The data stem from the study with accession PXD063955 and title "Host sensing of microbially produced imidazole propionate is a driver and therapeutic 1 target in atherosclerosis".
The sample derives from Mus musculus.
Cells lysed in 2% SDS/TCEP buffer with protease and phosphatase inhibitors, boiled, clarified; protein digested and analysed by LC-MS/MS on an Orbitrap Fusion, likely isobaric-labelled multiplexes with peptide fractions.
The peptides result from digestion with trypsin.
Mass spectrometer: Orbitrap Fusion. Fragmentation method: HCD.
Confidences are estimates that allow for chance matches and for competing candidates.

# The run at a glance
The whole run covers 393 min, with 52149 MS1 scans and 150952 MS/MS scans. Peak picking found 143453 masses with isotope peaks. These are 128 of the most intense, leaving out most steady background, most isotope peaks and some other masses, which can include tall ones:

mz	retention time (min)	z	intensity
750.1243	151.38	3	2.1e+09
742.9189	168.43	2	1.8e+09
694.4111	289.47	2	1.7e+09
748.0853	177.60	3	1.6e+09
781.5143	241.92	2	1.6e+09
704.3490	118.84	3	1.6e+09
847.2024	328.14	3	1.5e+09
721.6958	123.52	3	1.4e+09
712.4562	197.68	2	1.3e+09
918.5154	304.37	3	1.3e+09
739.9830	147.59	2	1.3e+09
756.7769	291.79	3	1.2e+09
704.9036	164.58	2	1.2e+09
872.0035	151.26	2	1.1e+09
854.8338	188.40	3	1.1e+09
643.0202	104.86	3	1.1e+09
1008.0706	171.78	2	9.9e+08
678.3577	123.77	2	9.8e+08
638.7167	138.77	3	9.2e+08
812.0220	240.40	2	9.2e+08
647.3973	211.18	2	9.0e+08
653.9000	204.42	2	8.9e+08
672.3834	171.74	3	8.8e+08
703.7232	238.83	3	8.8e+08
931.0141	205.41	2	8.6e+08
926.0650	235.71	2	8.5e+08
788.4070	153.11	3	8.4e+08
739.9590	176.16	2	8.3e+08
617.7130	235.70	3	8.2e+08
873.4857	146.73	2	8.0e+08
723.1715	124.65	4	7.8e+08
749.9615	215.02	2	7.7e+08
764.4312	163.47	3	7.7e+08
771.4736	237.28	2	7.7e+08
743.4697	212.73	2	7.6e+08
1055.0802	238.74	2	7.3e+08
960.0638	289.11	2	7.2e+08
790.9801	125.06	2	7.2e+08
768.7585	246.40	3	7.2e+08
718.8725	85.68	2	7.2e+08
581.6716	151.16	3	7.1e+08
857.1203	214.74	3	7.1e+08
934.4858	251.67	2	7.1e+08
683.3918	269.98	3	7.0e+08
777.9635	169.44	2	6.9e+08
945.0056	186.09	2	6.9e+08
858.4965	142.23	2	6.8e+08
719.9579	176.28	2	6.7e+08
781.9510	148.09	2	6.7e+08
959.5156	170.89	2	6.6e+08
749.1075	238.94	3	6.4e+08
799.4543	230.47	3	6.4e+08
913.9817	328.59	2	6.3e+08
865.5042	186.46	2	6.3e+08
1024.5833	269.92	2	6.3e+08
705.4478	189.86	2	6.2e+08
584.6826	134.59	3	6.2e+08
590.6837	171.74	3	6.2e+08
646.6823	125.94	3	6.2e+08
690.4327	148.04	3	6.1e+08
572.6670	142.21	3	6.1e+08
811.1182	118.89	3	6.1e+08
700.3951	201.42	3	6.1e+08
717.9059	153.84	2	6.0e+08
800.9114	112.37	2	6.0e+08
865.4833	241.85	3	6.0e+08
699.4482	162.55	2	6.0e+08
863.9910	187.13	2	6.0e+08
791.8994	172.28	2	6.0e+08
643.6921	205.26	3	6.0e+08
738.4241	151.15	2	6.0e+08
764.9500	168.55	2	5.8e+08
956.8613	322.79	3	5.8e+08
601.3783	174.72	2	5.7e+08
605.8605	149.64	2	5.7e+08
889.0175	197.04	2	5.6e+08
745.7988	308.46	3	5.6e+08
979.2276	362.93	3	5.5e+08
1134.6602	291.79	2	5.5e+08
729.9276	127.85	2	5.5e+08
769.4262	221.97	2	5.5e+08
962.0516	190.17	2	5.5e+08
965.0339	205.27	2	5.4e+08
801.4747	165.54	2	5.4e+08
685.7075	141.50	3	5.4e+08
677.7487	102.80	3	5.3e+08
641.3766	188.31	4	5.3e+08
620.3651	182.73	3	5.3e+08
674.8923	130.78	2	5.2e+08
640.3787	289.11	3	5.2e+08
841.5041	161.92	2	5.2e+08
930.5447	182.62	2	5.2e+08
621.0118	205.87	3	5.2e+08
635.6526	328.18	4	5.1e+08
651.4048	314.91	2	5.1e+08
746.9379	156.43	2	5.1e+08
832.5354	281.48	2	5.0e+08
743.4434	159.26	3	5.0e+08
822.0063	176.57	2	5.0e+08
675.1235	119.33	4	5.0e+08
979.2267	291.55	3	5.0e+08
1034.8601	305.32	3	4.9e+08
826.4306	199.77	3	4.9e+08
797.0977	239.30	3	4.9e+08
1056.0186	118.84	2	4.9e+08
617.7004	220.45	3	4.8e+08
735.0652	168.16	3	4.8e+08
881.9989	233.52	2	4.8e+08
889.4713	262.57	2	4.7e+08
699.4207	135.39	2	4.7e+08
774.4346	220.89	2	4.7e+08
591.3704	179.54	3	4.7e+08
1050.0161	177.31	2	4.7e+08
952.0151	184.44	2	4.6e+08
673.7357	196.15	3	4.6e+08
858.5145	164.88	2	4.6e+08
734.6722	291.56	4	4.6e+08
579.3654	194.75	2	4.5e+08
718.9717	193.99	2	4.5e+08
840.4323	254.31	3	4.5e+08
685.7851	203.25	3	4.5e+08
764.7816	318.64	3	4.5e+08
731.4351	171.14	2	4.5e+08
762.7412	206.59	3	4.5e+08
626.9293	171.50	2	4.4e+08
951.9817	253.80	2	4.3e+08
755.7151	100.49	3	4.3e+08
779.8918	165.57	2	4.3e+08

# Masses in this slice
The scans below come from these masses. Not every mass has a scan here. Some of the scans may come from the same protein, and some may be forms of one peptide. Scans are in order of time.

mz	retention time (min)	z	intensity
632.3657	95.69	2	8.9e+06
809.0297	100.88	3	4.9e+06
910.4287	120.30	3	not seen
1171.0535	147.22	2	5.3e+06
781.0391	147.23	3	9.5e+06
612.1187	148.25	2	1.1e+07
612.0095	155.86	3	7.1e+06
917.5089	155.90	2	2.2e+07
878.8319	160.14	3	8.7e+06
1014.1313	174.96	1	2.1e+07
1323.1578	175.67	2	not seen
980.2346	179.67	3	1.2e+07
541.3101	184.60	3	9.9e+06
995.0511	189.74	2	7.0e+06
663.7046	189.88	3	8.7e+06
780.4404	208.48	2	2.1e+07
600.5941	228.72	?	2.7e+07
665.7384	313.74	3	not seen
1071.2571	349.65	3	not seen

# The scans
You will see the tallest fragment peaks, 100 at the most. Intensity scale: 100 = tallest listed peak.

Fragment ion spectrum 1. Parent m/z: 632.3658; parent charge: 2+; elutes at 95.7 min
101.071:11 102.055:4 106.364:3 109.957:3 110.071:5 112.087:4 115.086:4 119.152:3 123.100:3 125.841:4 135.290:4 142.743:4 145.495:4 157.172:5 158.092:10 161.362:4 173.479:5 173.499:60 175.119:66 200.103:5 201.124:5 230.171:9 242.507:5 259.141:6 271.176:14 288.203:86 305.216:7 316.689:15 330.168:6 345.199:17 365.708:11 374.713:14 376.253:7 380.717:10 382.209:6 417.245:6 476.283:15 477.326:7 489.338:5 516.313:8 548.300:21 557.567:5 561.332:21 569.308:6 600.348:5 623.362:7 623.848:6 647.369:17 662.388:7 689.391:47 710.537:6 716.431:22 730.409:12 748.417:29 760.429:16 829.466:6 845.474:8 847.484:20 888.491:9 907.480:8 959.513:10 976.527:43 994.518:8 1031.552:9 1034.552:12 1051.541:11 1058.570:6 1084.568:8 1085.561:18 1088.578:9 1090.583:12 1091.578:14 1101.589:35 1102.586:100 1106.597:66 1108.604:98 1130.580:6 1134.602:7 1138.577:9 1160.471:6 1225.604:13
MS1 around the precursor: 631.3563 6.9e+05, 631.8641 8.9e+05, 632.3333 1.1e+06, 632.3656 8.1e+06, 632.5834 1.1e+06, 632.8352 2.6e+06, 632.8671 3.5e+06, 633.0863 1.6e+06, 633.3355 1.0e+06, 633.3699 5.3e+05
Likeliest peptide: [+304.2071]-NEVTVELR
Chance of being right: 99%
Peak assignments:
288.203: y(2)
175.119: y(1)
976.527: b(6)
748.417: b(4)
716.431: y(6)
548.300: b(2)
847.484: b(5)
647.369: b(3)
271.176: y(2)-NH3
730.409: b(4)-H2O
158.092: y(1)-NH3
516.313: y(4)
845.474: y(7)
305.216: tag ion
623.362: prec-H2O(2+)
417.245: y(3)
330.168: internal EVT
623.848: prec-NH3(2+)
112.087: imm R-NH3
102.055: imm E
Probably co-isolated: [+304.2071]-AAGGAGAQVGGSISSGSSASSVTVTR, 4+, precursor 632.33. Ions: y(4) 476.283, b(4) 561.332, y(6) 662.388, b(6) 689.391, b(7) 760.429, b(8) 888.491, y(9) 907.480, y(10) 994.518, y(11) 1051.541, y(12) 1138.577, y(13) 1225.604

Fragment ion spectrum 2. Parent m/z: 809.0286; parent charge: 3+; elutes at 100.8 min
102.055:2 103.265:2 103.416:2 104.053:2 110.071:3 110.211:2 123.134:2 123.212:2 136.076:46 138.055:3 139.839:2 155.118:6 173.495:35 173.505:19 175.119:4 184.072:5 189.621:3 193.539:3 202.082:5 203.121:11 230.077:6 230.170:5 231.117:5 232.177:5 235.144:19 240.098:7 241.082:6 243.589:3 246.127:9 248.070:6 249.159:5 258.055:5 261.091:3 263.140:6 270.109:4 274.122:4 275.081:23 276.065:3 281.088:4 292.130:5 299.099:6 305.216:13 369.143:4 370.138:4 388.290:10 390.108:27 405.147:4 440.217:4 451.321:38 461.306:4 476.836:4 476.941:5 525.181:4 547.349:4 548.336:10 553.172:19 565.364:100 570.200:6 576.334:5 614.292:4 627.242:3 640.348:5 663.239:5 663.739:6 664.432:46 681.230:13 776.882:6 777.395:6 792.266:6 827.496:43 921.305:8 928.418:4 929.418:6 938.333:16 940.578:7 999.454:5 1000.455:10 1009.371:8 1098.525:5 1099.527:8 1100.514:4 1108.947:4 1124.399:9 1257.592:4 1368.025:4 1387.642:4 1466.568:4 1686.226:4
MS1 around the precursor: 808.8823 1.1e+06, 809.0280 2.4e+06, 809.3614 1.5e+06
Likeliest peptide: NC[+57.0215]DYQQEADNSC[+57.0215]IYVNK[+304.2071]
Chance of being right: 99%
Peak assignments:
565.364: y(2)
136.076: imm Y
664.432: y(3)
827.496: y(4)
451.321: y(1)
390.108: b(3)
275.081: b(2)
553.172: b(4)
235.144: internal YV-CO
938.333: b(7)
305.216: tag ion
681.230: b(5)
548.336: y(2)-NH3
1124.399: b(9)
246.127: internal C[+57.0215]I-CO
921.305: b(7)-NH3
1009.371: b(8)
940.578: y(5)
230.077: internal DN
248.070: internal SC[+57.0215]
792.266: b(6)-NH3
263.140: internal YV
292.130: internal YQ
184.072: internal NS-H2O
202.082: internal NS
258.055: b(2)-NH3
525.181: a(4)
274.122: internal C[+57.0215]I
276.065: internal C[+57.0215]D
102.055: imm E

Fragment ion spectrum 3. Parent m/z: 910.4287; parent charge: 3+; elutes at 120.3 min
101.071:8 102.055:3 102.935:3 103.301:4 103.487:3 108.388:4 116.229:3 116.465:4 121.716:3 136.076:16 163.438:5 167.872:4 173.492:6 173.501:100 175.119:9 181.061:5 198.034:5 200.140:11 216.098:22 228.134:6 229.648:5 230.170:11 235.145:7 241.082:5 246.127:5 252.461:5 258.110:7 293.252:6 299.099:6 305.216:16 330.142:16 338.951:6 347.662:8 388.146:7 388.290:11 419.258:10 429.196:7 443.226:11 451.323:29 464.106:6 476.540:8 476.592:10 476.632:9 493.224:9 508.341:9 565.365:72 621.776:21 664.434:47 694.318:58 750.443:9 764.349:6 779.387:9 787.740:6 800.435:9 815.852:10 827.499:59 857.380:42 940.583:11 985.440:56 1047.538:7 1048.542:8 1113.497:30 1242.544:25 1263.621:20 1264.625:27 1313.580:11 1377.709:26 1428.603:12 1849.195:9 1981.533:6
Relative to scan 2, the neutral mass is about 304.20 Da heavier. Shared peaks include that scan's y(1), y(2), y(3), y(4) and y(5). Moved by the same mass: scan 2's b(3) to 694.318, b(4) to 857.380, b(5) to 985.440, b(7) to 1242.544, b(8) to 1313.580.
Likeliest peptide: [+304.2071]-NC[+57.0215]DYQQEADNSC[+57.0215]IYVNK[+304.2071]
Chance of being right: 99%
Peak assignments:
565.365: y(2)
827.499: y(4)
694.318: b(3)
985.440: b(5)
664.434: y(3)
857.380: b(4)
1113.497: b(6)
451.323: y(1)
1242.544: b(7)
136.076: imm Y
305.216: tag ion
1428.603: b(9)
1313.580: b(8)
940.583: y(5)
419.258: b(1)
101.071: imm Q
388.146: internal ADNS
258.110: internal QE
102.055: imm E

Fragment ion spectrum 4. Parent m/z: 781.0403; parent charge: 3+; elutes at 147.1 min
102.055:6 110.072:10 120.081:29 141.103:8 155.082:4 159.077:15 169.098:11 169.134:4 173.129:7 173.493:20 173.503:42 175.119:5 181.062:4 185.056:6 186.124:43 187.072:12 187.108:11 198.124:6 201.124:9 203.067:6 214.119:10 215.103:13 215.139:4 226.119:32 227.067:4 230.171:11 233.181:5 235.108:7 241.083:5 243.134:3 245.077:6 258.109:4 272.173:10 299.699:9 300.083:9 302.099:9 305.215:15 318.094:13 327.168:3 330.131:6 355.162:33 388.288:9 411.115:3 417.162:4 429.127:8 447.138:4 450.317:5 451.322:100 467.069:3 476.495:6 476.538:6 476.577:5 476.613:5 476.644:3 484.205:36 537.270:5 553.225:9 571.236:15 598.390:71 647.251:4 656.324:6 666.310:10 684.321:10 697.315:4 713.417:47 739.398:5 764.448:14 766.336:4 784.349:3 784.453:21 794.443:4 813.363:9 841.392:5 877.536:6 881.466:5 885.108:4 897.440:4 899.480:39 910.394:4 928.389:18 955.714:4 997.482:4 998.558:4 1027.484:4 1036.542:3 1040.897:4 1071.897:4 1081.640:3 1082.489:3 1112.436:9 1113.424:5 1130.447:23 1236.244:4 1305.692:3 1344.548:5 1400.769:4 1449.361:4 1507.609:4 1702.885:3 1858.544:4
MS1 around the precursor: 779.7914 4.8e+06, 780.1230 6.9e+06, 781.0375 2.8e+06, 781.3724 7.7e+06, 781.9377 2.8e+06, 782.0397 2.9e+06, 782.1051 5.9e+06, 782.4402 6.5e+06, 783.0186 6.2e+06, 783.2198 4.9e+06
Likeliest peptide: NVPQEESLEDSDVDADFK[+304.2071]
Chance of being right: 99%
Peak assignments:
451.322: y(1)
598.390: y(2)
713.417: y(3)
186.124: a(2)
899.480: y(5)
484.205: internal PQEE
355.162: internal PQE
120.081: imm F
784.453: y(4)
571.236: internal PQEES
305.215: tag ion
318.094: internal DSD
684.321: internal PQEESL
214.119: b(2)
299.699: y(2)(2+)
302.099: internal DAD
300.083: internal DSD-H2O
330.131: internal DVD
102.055: imm E
881.466: y(5)-H2O
766.336: b(7)-H2O
897.440: b(8)
697.315: b(6)
998.558: y(6)
447.138: internal EDSD
417.162: internal DSDV
784.349: b(7)

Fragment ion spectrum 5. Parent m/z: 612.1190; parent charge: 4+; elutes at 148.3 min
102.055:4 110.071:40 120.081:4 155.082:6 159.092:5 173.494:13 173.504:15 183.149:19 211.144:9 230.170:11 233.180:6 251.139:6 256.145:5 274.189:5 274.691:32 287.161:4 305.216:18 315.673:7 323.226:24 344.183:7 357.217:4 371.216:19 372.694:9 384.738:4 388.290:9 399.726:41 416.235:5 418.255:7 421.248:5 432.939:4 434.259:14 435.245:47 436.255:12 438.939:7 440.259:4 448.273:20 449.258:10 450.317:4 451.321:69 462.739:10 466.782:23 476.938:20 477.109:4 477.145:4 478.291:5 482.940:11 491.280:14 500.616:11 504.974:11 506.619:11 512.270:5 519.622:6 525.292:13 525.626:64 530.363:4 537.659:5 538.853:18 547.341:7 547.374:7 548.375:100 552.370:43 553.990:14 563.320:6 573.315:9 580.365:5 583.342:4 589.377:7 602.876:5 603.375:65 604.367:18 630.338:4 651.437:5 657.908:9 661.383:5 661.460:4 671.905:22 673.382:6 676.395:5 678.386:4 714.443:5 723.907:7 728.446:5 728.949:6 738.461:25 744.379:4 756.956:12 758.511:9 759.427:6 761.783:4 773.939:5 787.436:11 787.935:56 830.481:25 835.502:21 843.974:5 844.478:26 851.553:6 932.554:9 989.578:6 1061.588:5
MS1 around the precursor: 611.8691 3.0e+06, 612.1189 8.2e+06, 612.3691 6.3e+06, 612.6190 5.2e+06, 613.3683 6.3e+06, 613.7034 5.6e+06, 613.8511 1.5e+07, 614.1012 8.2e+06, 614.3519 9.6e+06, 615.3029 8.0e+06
Likeliest peptide: [+304.2071]-EIPK[+304.2071]EHLGPPWTK[+304.2071] with an M+1 precursor
Chance of being right: 99%
Peak assignments:
451.321: y(1)
603.375: b(5)(2+)
552.370: y(2)
110.071: imm H
466.782: y(5)(2+)
671.905: b(6)(2+)
835.502: y(4)
448.273: b(6)(3+)
305.216: tag ion
538.853: b(4)(2+)
434.259: b(1)
756.956: b(8)(2+)
504.974: b(8)(3+)
932.554: y(5)
547.341: b(2)
418.255: y(4)(2+)
989.578: y(6)
728.949: b(7)(2+) 13C
159.092: imm W
728.446: b(7)(2+)
102.055: imm E

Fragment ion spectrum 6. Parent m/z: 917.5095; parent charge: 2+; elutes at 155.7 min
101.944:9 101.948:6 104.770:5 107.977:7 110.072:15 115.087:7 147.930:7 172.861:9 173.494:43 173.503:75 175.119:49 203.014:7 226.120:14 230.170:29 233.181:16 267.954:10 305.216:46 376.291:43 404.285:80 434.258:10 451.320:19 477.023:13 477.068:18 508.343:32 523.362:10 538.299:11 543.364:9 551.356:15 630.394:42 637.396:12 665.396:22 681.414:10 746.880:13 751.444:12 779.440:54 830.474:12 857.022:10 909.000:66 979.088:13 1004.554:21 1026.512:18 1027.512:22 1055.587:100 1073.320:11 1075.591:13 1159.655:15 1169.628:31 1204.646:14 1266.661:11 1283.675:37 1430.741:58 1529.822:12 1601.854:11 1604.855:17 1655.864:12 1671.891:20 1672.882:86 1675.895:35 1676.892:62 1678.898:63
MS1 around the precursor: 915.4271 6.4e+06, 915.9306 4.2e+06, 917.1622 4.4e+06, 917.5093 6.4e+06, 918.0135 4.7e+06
Likeliest peptide: [+304.2071]-VFNNPQAESVGIVR
Chance of being right: 99%
Peak assignments:
1055.587: y(10)
404.285: b(1)
909.000: prec-NH3(2+)
1430.741: y(13)
779.440: b(4)
175.119: y(1)
305.216: tag ion
376.291: a(1)
630.394: y(6)
1283.675: y(12)
1169.628: y(11)
665.396: b(3)
1004.554: b(6)
551.356: b(2)
1204.646: b(8)
226.120: internal PQ
1075.591: b(7)
637.396: a(3)
751.444: a(4)
830.474: y(8)
1266.661: y(12)-NH3
523.362: a(2)
543.364: y(5)

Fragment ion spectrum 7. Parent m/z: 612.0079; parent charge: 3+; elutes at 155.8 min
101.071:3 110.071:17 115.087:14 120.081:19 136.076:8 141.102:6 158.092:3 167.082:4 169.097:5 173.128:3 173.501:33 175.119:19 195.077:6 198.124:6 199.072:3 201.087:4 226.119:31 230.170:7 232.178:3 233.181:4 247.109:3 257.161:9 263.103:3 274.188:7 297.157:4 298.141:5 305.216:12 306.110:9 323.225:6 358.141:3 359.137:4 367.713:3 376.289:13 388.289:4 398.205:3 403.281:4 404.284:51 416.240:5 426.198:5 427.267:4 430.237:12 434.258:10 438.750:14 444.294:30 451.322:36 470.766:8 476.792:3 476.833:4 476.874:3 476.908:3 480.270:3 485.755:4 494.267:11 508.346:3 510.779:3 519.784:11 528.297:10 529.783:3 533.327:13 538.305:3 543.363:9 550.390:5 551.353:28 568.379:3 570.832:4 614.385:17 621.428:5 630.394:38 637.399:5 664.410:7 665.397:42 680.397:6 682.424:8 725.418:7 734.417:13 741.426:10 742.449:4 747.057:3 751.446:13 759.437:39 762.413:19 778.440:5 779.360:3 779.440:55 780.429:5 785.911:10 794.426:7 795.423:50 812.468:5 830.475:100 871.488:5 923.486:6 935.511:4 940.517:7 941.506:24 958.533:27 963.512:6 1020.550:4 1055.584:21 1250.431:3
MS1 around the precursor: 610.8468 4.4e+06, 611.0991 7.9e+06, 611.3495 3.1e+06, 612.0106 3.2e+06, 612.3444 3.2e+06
Same neutral mass as scan 6, at another charge and at about the same time. The peaks in common include that scan's b(2), b(3), b(4), y(1), y(5), y(6), y(8) and y(10).
Likeliest peptide: [+304.2071]-VFNNPQAESVGIVR
Chance of being right: 99%
Peak assignments:
830.475: y(8)
779.440: b(4)
404.284: b(1)
665.397: b(3)
759.437: y(7)
630.394: y(6)
226.119: internal PQ
444.294: y(4)
551.353: b(2)
958.533: y(9)
941.506: y(9)-NH3
1055.584: y(10)
175.119: y(1)
762.413: b(4)-NH3
120.081: imm F
376.289: a(1)
751.446: a(4)
305.216: tag ion
519.784: y(10)-NH3(2+)
741.426: y(7)-H2O
528.297: y(10)(2+)
543.363: y(5)
257.161: y(2)-NH3
470.766: y(9)-H2O(2+)
940.517: y(9)-H2O
274.188: y(2)
198.124: internal PQ-CO
637.399: a(3)
812.468: y(8)-H2O
426.198: internal PQAE
427.267: y(4)-NH3
297.157: internal PQA
201.087: internal AE
101.071: imm Q
158.092: y(1)-NH3
Probably co-isolated: [+304.2071]-EVFDPAEQYK[+304.2071], 3+, precursor 612.00. Ions: y(1) 451.322, b(2) 533.327, y(2) 614.385, b(3) 680.397, y(3) 742.449, b(4) 795.423, y(4) 871.488, b(6) 963.512

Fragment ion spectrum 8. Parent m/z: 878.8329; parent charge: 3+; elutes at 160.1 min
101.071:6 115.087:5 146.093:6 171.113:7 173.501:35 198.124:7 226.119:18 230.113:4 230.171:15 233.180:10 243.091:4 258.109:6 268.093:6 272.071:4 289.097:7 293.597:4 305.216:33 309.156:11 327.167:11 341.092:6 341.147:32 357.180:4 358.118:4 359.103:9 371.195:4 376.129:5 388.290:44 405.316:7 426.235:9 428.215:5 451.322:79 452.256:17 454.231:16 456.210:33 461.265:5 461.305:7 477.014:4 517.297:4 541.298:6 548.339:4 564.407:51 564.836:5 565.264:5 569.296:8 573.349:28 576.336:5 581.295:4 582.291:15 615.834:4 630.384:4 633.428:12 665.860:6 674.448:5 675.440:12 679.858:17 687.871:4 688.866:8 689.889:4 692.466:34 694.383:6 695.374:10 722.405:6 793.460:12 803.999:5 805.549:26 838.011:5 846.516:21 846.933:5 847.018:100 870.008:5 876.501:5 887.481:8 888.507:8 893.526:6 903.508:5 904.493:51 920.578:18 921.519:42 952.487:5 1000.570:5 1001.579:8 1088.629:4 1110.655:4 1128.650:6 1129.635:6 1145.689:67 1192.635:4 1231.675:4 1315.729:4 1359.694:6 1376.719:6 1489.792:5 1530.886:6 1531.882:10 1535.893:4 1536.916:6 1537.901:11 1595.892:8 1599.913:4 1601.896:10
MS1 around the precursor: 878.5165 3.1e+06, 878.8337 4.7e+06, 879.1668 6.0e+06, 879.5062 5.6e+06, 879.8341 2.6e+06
Likeliest peptide: QC[+57.0215]SLK[+304.2071]PTQEIPQDLQIK[+304.2071]
Chance of being right: 99%
Peak assignments:
451.322: y(1)
1145.689: y(7)
564.407: y(2)
904.493: b(5)-NH3
921.519: b(5)
692.466: y(3)
305.216: tag ion
456.210: internal PTQE
341.147: internal PQD
573.349: y(7)(2+)
805.549: y(4)
226.119: internal PQ
920.578: y(5)
452.256: b(5)-H2O(2+)
679.858: b(9)-H2O(2+)
454.231: internal IPQD
582.291: internal PQDLQ
633.428: internal SLK[+304.2071]
793.460: internal C[+57.0215]SLK[+304.2071]
675.440: y(3)-NH3
309.156: internal PTQ-H2O
327.167: internal PTQ
695.374: internal PQDLQI
359.103: b(3)-NH3
688.866: b(9)(2+)
569.296: internal PTQEI
198.124: internal PQ-CO
289.097: b(2)
258.109: internal QE
101.071: a(1)
1376.719: b(9)
893.526: a(5)
1359.694: b(9)-NH3
461.265: b(5)(2+)
1000.570: b(6)-H2O
903.508: b(5)-H2O
564.836: y(7)-NH3(2+)
376.129: b(3)
615.834: b(8)-NH3(2+)
357.180: internal QDL
230.113: internal TQ
358.118: b(3)-H2O
371.195: internal QEI
272.071: b(2)-NH3

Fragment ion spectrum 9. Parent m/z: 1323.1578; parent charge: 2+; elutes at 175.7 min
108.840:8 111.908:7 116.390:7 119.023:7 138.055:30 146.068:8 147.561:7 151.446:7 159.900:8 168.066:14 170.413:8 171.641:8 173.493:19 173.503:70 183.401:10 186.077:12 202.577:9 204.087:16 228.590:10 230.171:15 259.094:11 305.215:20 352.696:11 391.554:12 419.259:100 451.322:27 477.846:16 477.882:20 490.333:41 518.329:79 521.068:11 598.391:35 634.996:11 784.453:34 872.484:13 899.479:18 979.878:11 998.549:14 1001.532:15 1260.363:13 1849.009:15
Relative to scan 4, this peptide measures about 304.20 Da heavier. Recurring here: that scan's y(1), y(2), y(4), y(5) and y(6). Moved by the same mass: that scan's b(2) to 518.329, b(6) to 1001.532.
Likeliest peptide: [+304.2071]-NVPQEESLEDSDVDADFK[+304.2071]
Chance of being right: 99%
Peak assignments:
419.259: b(1)
518.329: b(2)
490.333: a(2)
598.391: y(2)
784.453: y(4)
451.322: y(1)
305.215: tag ion
899.479: y(5)
1001.532: b(6)
998.549: y(6)
872.484: b(5)
259.094: internal EE

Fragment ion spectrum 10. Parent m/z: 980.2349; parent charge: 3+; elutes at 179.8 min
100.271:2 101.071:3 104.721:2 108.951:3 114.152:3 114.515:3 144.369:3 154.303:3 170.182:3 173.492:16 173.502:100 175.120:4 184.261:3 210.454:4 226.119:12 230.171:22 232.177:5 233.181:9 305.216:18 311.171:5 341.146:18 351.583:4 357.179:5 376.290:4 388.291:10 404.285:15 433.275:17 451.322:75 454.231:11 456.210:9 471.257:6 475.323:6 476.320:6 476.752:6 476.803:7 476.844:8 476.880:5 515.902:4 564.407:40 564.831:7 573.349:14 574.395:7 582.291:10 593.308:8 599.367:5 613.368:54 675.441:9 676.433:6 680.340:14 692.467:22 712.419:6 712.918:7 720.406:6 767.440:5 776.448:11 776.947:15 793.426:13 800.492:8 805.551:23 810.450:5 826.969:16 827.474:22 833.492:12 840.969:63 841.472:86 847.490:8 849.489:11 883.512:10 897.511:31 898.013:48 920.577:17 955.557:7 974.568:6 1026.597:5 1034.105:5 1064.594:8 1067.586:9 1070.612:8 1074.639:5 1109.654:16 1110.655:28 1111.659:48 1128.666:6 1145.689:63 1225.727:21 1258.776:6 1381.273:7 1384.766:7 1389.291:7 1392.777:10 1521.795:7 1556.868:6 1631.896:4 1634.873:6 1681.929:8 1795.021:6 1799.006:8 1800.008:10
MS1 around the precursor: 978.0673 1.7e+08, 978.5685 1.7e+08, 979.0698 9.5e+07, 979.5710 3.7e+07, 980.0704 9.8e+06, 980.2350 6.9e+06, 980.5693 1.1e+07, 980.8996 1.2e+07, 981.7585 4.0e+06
Compared with scan 8, the neutral mass is about 304.21 Da heavier. Shared peaks include scan 8's y(1), y(2), y(3), y(4), y(5), y(7) and y(7)(2+). Moved by the same mass, divided by the ion's charge: that scan's b(2) to 593.308, b(3) to 680.340, b(5) to 1225.727, b(5)(2+) to 613.368, b(9)(2+) to 840.969.
Likeliest peptide: [+304.2071]-QC[+57.0215]SLK[+304.2071]PTQEIPQDLQIK[+304.2071]
Chance of being right: 99%
Peak assignments:
841.472: b(9)(2+) 13C
451.322: y(1)
1145.689: y(7)
840.969: b(9)(2+)
613.368: b(5)(2+)
898.013: b(10)(2+) 13C
564.407: y(2)
897.511: b(10)(2+)
805.551: y(4)
692.467: y(3)
1225.727: b(5)
341.146: internal PQD
305.216: tag ion
433.275: b(1)
920.577: y(5)
776.947: b(8)(2+) 13C
573.349: y(7)(2+)
680.340: b(3)
793.426: b(4)
776.448: b(8)(2+)
454.231: internal IPQD
582.291: internal PQDLQ
675.441: y(3)-NH3
456.210: internal PTQE
1067.586: b(13)(2+)
593.308: b(2)
712.918: b(7)(2+) 13C
564.831: y(7)-NH3(2+)
1258.776: y(8)
974.568: prec-NH3(3+)
712.419: b(7)(2+)
1128.666: y(7)-NH3
767.440: b(8)-H2O(2+)
357.179: internal QDL
101.071: imm Q

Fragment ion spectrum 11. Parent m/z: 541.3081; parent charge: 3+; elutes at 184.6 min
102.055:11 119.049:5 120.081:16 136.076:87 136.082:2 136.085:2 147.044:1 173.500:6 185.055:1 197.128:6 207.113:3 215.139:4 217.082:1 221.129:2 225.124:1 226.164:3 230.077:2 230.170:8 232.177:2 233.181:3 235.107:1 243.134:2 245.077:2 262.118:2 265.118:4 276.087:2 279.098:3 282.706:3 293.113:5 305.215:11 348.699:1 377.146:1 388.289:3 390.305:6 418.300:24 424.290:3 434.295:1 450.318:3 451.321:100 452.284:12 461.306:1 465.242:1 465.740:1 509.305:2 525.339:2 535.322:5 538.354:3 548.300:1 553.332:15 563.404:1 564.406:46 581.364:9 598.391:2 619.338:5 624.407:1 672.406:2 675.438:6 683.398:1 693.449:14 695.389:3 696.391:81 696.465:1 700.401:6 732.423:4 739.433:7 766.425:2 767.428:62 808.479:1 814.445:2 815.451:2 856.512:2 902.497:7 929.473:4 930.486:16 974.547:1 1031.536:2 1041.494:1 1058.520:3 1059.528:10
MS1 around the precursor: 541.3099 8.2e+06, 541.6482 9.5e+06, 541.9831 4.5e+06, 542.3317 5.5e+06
Likeliest peptide: [+304.2071]-FTFNDEIK[+304.2071]
Chance of being right: 99%
Peak assignments:
451.321: y(1)
564.406: y(2)
120.081: imm F
553.332: b(2)
693.449: y(3)
452.284: b(1)
305.215: tag ion
102.055: imm E
700.401: b(3)
675.438: y(3)-H2O
535.322: b(2)-H2O
929.473: b(5)
424.290: a(1)
1058.520: b(6)
226.164: y(1)(2+)
282.706: y(2)(2+)
814.445: b(4)
672.406: a(3)
525.339: a(2)
434.295: y(1)-NH3
808.479: y(4)
1041.494: b(6)-NH3
377.146: internal FND
Probably co-isolated: [+304.2071]-LYDAYELK[+304.2071], 3+, precursor 541.65. Ions: b(2) 581.364, b(3) 696.391, b(4) 767.428, y(4) 856.512, b(5) 930.486, b(6) 1059.528

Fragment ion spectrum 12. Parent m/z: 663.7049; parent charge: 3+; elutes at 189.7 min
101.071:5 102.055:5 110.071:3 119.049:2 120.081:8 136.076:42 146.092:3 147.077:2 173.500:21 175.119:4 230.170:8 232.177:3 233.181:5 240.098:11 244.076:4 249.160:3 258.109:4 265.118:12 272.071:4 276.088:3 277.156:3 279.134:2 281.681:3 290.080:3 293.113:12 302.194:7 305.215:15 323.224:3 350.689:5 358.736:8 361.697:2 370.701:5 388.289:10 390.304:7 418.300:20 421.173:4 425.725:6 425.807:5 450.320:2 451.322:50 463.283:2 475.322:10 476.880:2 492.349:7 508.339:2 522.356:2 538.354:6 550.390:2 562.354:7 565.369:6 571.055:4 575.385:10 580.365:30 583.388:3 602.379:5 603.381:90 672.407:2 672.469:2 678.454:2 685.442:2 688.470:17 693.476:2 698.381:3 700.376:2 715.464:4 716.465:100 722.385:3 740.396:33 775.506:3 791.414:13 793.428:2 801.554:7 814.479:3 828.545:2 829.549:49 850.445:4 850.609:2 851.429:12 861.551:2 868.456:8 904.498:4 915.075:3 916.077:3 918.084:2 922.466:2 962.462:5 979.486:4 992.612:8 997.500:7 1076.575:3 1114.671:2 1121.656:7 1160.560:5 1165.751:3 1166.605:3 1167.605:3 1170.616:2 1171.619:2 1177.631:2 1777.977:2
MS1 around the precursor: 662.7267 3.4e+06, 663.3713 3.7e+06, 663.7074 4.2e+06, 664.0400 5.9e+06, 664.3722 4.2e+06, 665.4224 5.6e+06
Likeliest peptide: [+304.2071]-LGQLIYEQC[+57.0215]EK[+304.2071]
Chance of being right: 99%
Peak assignments:
716.465: b(4)
603.381: b(3)
451.322: y(1)
829.549: b(5)
136.076: imm Y
740.396: y(3)
580.365: y(2)
418.300: b(1)
688.470: a(4)
305.215: tag ion
265.118: internal YE-CO
293.113: internal YE
851.429: y(4)-NH3
240.098: internal EQ-H2O
475.322: b(2)
575.385: a(3)
992.612: b(6)
868.456: y(4)
997.500: y(5)
801.554: a(5)
562.354: y(2)-H2O
1121.656: b(7)
390.304: a(1)
425.725: y(4)-H2O(2+)
101.071: imm Q
370.701: y(3)(2+)
102.055: imm E
1160.560: y(6)
272.071: internal C[+57.0215]E-H2O
979.486: y(5)-H2O
421.173: internal YEQ
850.445: y(4)-H2O
258.109: internal EQ
290.080: internal C[+57.0215]E
277.156: internal IY
249.160: internal IY-CO
281.681: y(2)-H2O(2+)
722.385: y(3)-H2O
361.697: y(3)-H2O(2+)

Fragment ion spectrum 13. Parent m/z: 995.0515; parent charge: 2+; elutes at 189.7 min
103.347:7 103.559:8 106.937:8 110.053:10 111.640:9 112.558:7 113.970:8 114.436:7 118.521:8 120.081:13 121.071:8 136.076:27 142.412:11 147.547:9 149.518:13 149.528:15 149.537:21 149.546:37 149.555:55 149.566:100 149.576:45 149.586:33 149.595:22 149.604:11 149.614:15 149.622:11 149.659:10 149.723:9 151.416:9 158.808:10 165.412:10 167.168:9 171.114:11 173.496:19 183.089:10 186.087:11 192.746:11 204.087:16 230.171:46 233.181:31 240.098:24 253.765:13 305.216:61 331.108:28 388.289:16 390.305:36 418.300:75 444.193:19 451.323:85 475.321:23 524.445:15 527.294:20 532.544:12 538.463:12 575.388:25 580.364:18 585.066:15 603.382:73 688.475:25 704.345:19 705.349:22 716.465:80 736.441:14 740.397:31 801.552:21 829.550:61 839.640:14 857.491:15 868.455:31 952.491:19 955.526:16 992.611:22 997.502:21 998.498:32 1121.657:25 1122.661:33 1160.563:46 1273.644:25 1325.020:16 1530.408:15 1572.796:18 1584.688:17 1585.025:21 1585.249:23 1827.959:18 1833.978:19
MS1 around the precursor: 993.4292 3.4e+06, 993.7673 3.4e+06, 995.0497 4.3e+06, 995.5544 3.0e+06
Same neutral mass as scan 12, at another charge and at about the same time. Recurring here: that scan's b(6), b(7), y(1), y(2), y(3), y(4), y(5) and y(6).
Likeliest peptide: [+304.2071]-LGQLIYEQC[+57.0215]EK[+304.2071]
Chance of being right: 99%
Peak assignments:
451.323: y(1)
716.465: b(4)
418.300: b(1)
603.382: b(3)
829.550: b(5)
305.216: tag ion
1160.563: y(6)
390.305: a(1)
1122.661: b(7) 13C
740.397: y(3)
868.455: y(4)
136.076: imm Y
1121.657: b(7)
575.388: a(3)
688.475: a(4)
1273.644: y(7)
475.321: b(2)
992.611: b(6)
801.552: a(5)
997.502: y(5)
580.364: y(2)

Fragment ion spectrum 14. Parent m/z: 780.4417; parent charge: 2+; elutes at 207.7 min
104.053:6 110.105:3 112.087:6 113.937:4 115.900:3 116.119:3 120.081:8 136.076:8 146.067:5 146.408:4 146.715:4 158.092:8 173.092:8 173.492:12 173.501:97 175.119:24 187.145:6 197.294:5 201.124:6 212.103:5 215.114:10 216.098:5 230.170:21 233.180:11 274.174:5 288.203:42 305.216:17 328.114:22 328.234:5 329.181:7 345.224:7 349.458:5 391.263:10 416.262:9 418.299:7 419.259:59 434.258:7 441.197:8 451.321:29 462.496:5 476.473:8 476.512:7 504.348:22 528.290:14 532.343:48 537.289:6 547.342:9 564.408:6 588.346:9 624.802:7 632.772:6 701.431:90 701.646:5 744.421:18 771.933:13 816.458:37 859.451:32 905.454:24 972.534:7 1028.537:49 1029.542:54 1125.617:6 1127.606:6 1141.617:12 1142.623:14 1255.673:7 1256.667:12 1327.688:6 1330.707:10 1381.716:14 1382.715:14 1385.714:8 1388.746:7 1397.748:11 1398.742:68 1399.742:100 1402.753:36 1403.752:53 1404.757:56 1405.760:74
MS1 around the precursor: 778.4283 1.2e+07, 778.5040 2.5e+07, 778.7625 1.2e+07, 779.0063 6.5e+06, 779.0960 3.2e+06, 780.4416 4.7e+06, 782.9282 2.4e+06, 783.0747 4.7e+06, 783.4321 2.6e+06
Likeliest peptide: [+304.2071]-NLPDDITAALGR
Chance of being right: 99%
Peak assignments:
701.431: y(7)
419.259: b(1)
1029.542: y(10) 13C
1028.537: y(10)
532.343: b(2)
816.458: y(8)
859.451: b(5)
175.119: y(1)
328.114: internal PDD
504.348: a(2)
744.421: b(4)
305.216: tag ion
1142.623: y(11) 13C
771.933: prec-NH3(2+)
1141.617: y(11)
391.263: a(1)
215.114: y(2)-NH3
588.346: y(6)
416.262: y(4)
158.092: y(1)-NH3
441.197: internal LPDD
345.224: y(3)
972.534: b(6)
112.087: imm R-NH3

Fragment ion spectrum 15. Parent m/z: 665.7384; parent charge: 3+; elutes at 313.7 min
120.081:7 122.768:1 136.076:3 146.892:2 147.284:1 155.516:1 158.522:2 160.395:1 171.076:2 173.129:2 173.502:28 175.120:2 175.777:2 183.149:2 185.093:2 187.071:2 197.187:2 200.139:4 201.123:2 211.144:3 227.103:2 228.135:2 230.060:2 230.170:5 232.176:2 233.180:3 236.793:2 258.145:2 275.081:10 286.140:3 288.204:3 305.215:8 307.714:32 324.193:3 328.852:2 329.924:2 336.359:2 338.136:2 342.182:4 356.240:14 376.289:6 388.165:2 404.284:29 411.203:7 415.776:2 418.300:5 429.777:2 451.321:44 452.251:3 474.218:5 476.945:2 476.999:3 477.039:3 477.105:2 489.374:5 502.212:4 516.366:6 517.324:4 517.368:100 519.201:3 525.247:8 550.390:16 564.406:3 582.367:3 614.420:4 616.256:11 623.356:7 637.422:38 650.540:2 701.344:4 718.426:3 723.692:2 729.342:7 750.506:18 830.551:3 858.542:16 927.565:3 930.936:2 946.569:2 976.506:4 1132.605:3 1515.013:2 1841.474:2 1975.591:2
Likeliest peptide: [+304.2071]-VIPPFC[+57.0215]NLLSVK[+304.2071]
Chance of being right: 99%
Peak assignments:
517.368: b(2)
451.321: y(1)
637.422: y(3)
404.284: b(1)
750.506: y(4)
858.542: b(5)
550.390: y(2)
616.256: internal PPFC[+57.0215]N
275.081: internal C[+57.0215]N
305.215: tag ion
120.081: imm F
729.342: internal PPFC[+57.0215]NL
376.289: a(1)
489.374: a(2)
200.139: internal NL-CO
342.182: internal PPF
502.212: internal PPFC[+57.0215]
614.420: b(3)
830.551: a(5)
211.144: internal IP
519.201: internal PFC[+57.0215]N
228.135: internal NL
388.165: internal C[+57.0215]NL
173.129: internal LS-CO
183.149: internal IP-CO
201.123: internal LS

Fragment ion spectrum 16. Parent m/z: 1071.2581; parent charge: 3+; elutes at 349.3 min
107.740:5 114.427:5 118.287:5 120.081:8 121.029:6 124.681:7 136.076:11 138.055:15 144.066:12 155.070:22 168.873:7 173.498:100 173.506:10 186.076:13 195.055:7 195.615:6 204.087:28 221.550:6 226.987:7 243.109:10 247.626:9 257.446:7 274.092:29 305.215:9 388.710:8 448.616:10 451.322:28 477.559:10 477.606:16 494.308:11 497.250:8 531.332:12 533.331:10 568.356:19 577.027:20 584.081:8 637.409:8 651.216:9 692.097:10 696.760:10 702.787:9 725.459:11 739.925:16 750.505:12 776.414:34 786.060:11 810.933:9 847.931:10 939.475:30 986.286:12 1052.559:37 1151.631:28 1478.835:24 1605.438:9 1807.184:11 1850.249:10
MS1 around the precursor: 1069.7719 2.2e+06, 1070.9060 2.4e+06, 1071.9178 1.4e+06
Likeliest peptide: [+304.2071]-DQVEYLVQQNVIPPFC[+57.0215]NLLSVK[+304.2071]
Chance of being right: 90%
Peak assignments:
1052.559: b(6)
776.414: b(4)
939.475: b(5)
1151.631: b(7)
451.322: y(1)
1478.835: y(10)
739.925: y(10)(2+)
750.505: y(4)
136.076: imm Y
305.215: tag ion
120.081: imm F

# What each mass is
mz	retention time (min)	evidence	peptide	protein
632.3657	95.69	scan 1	[+304.2071]-NEVTVELR	Kpna3
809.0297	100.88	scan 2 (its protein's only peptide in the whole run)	NC[+57.0215]DYQQEADNSC[+57.0215]IYVNK[+304.2071]	Polr2i (rests on one peptide)
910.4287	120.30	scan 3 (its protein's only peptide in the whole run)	[+304.2071]-NC[+57.0215]DYQQEADNSC[+57.0215]IYVNK[+304.2071]	Polr2i (rests on one peptide)
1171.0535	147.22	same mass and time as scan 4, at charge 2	NVPQEESLEDSDVDADFK[+304.2071]	Kpna3
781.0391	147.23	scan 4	NVPQEESLEDSDVDADFK[+304.2071]	Kpna3
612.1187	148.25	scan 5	[+304.2071]-EIPK[+304.2071]EHLGPPWTK[+304.2071] with an M+1 precursor	Mlkl
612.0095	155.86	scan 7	[+304.2071]-VFNNPQAESVGIVR	Mlkl
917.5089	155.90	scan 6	[+304.2071]-VFNNPQAESVGIVR	Mlkl
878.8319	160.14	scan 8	QC[+57.0215]SLK[+304.2071]PTQEIPQDLQIK[+304.2071]	Mlkl
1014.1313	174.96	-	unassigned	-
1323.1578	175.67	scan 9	[+304.2071]-NVPQEESLEDSDVDADFK[+304.2071]	Kpna3
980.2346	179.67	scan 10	[+304.2071]-QC[+57.0215]SLK[+304.2071]PTQEIPQDLQIK[+304.2071]	Mlkl
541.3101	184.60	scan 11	[+304.2071]-FTFNDEIK[+304.2071]	Mlkl
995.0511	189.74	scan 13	[+304.2071]-LGQLIYEQC[+57.0215]EK[+304.2071]	Mlkl
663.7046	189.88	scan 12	[+304.2071]-LGQLIYEQC[+57.0215]EK[+304.2071]	Mlkl
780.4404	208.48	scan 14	[+304.2071]-NLPDDITAALGR	Mlkl
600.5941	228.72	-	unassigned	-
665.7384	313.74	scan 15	[+304.2071]-VIPPFC[+57.0215]NLLSVK[+304.2071]	Kpna3
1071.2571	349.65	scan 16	[+304.2071]-DQVEYLVQQNVIPPFC[+57.0215]NLLSVK[+304.2071]	Kpna3

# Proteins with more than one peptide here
- Scans 1, 4, 9, 15 and 16: 4 peptides of Importin subunit alpha-4 (Kpna3, O35344). These scans cover residues 30-37, 50-67 and 402-423 of its 521 residues.
- Scans 5, 6, 7, 8, 10, 11, 12, 13 and 14: 6 peptides of Mixed lineage kinase domain-like protein (Mlkl, Q9D2Y4). These scans cover residues 10-20, 52-63, 168-197 and 220-241 of its 472 residues.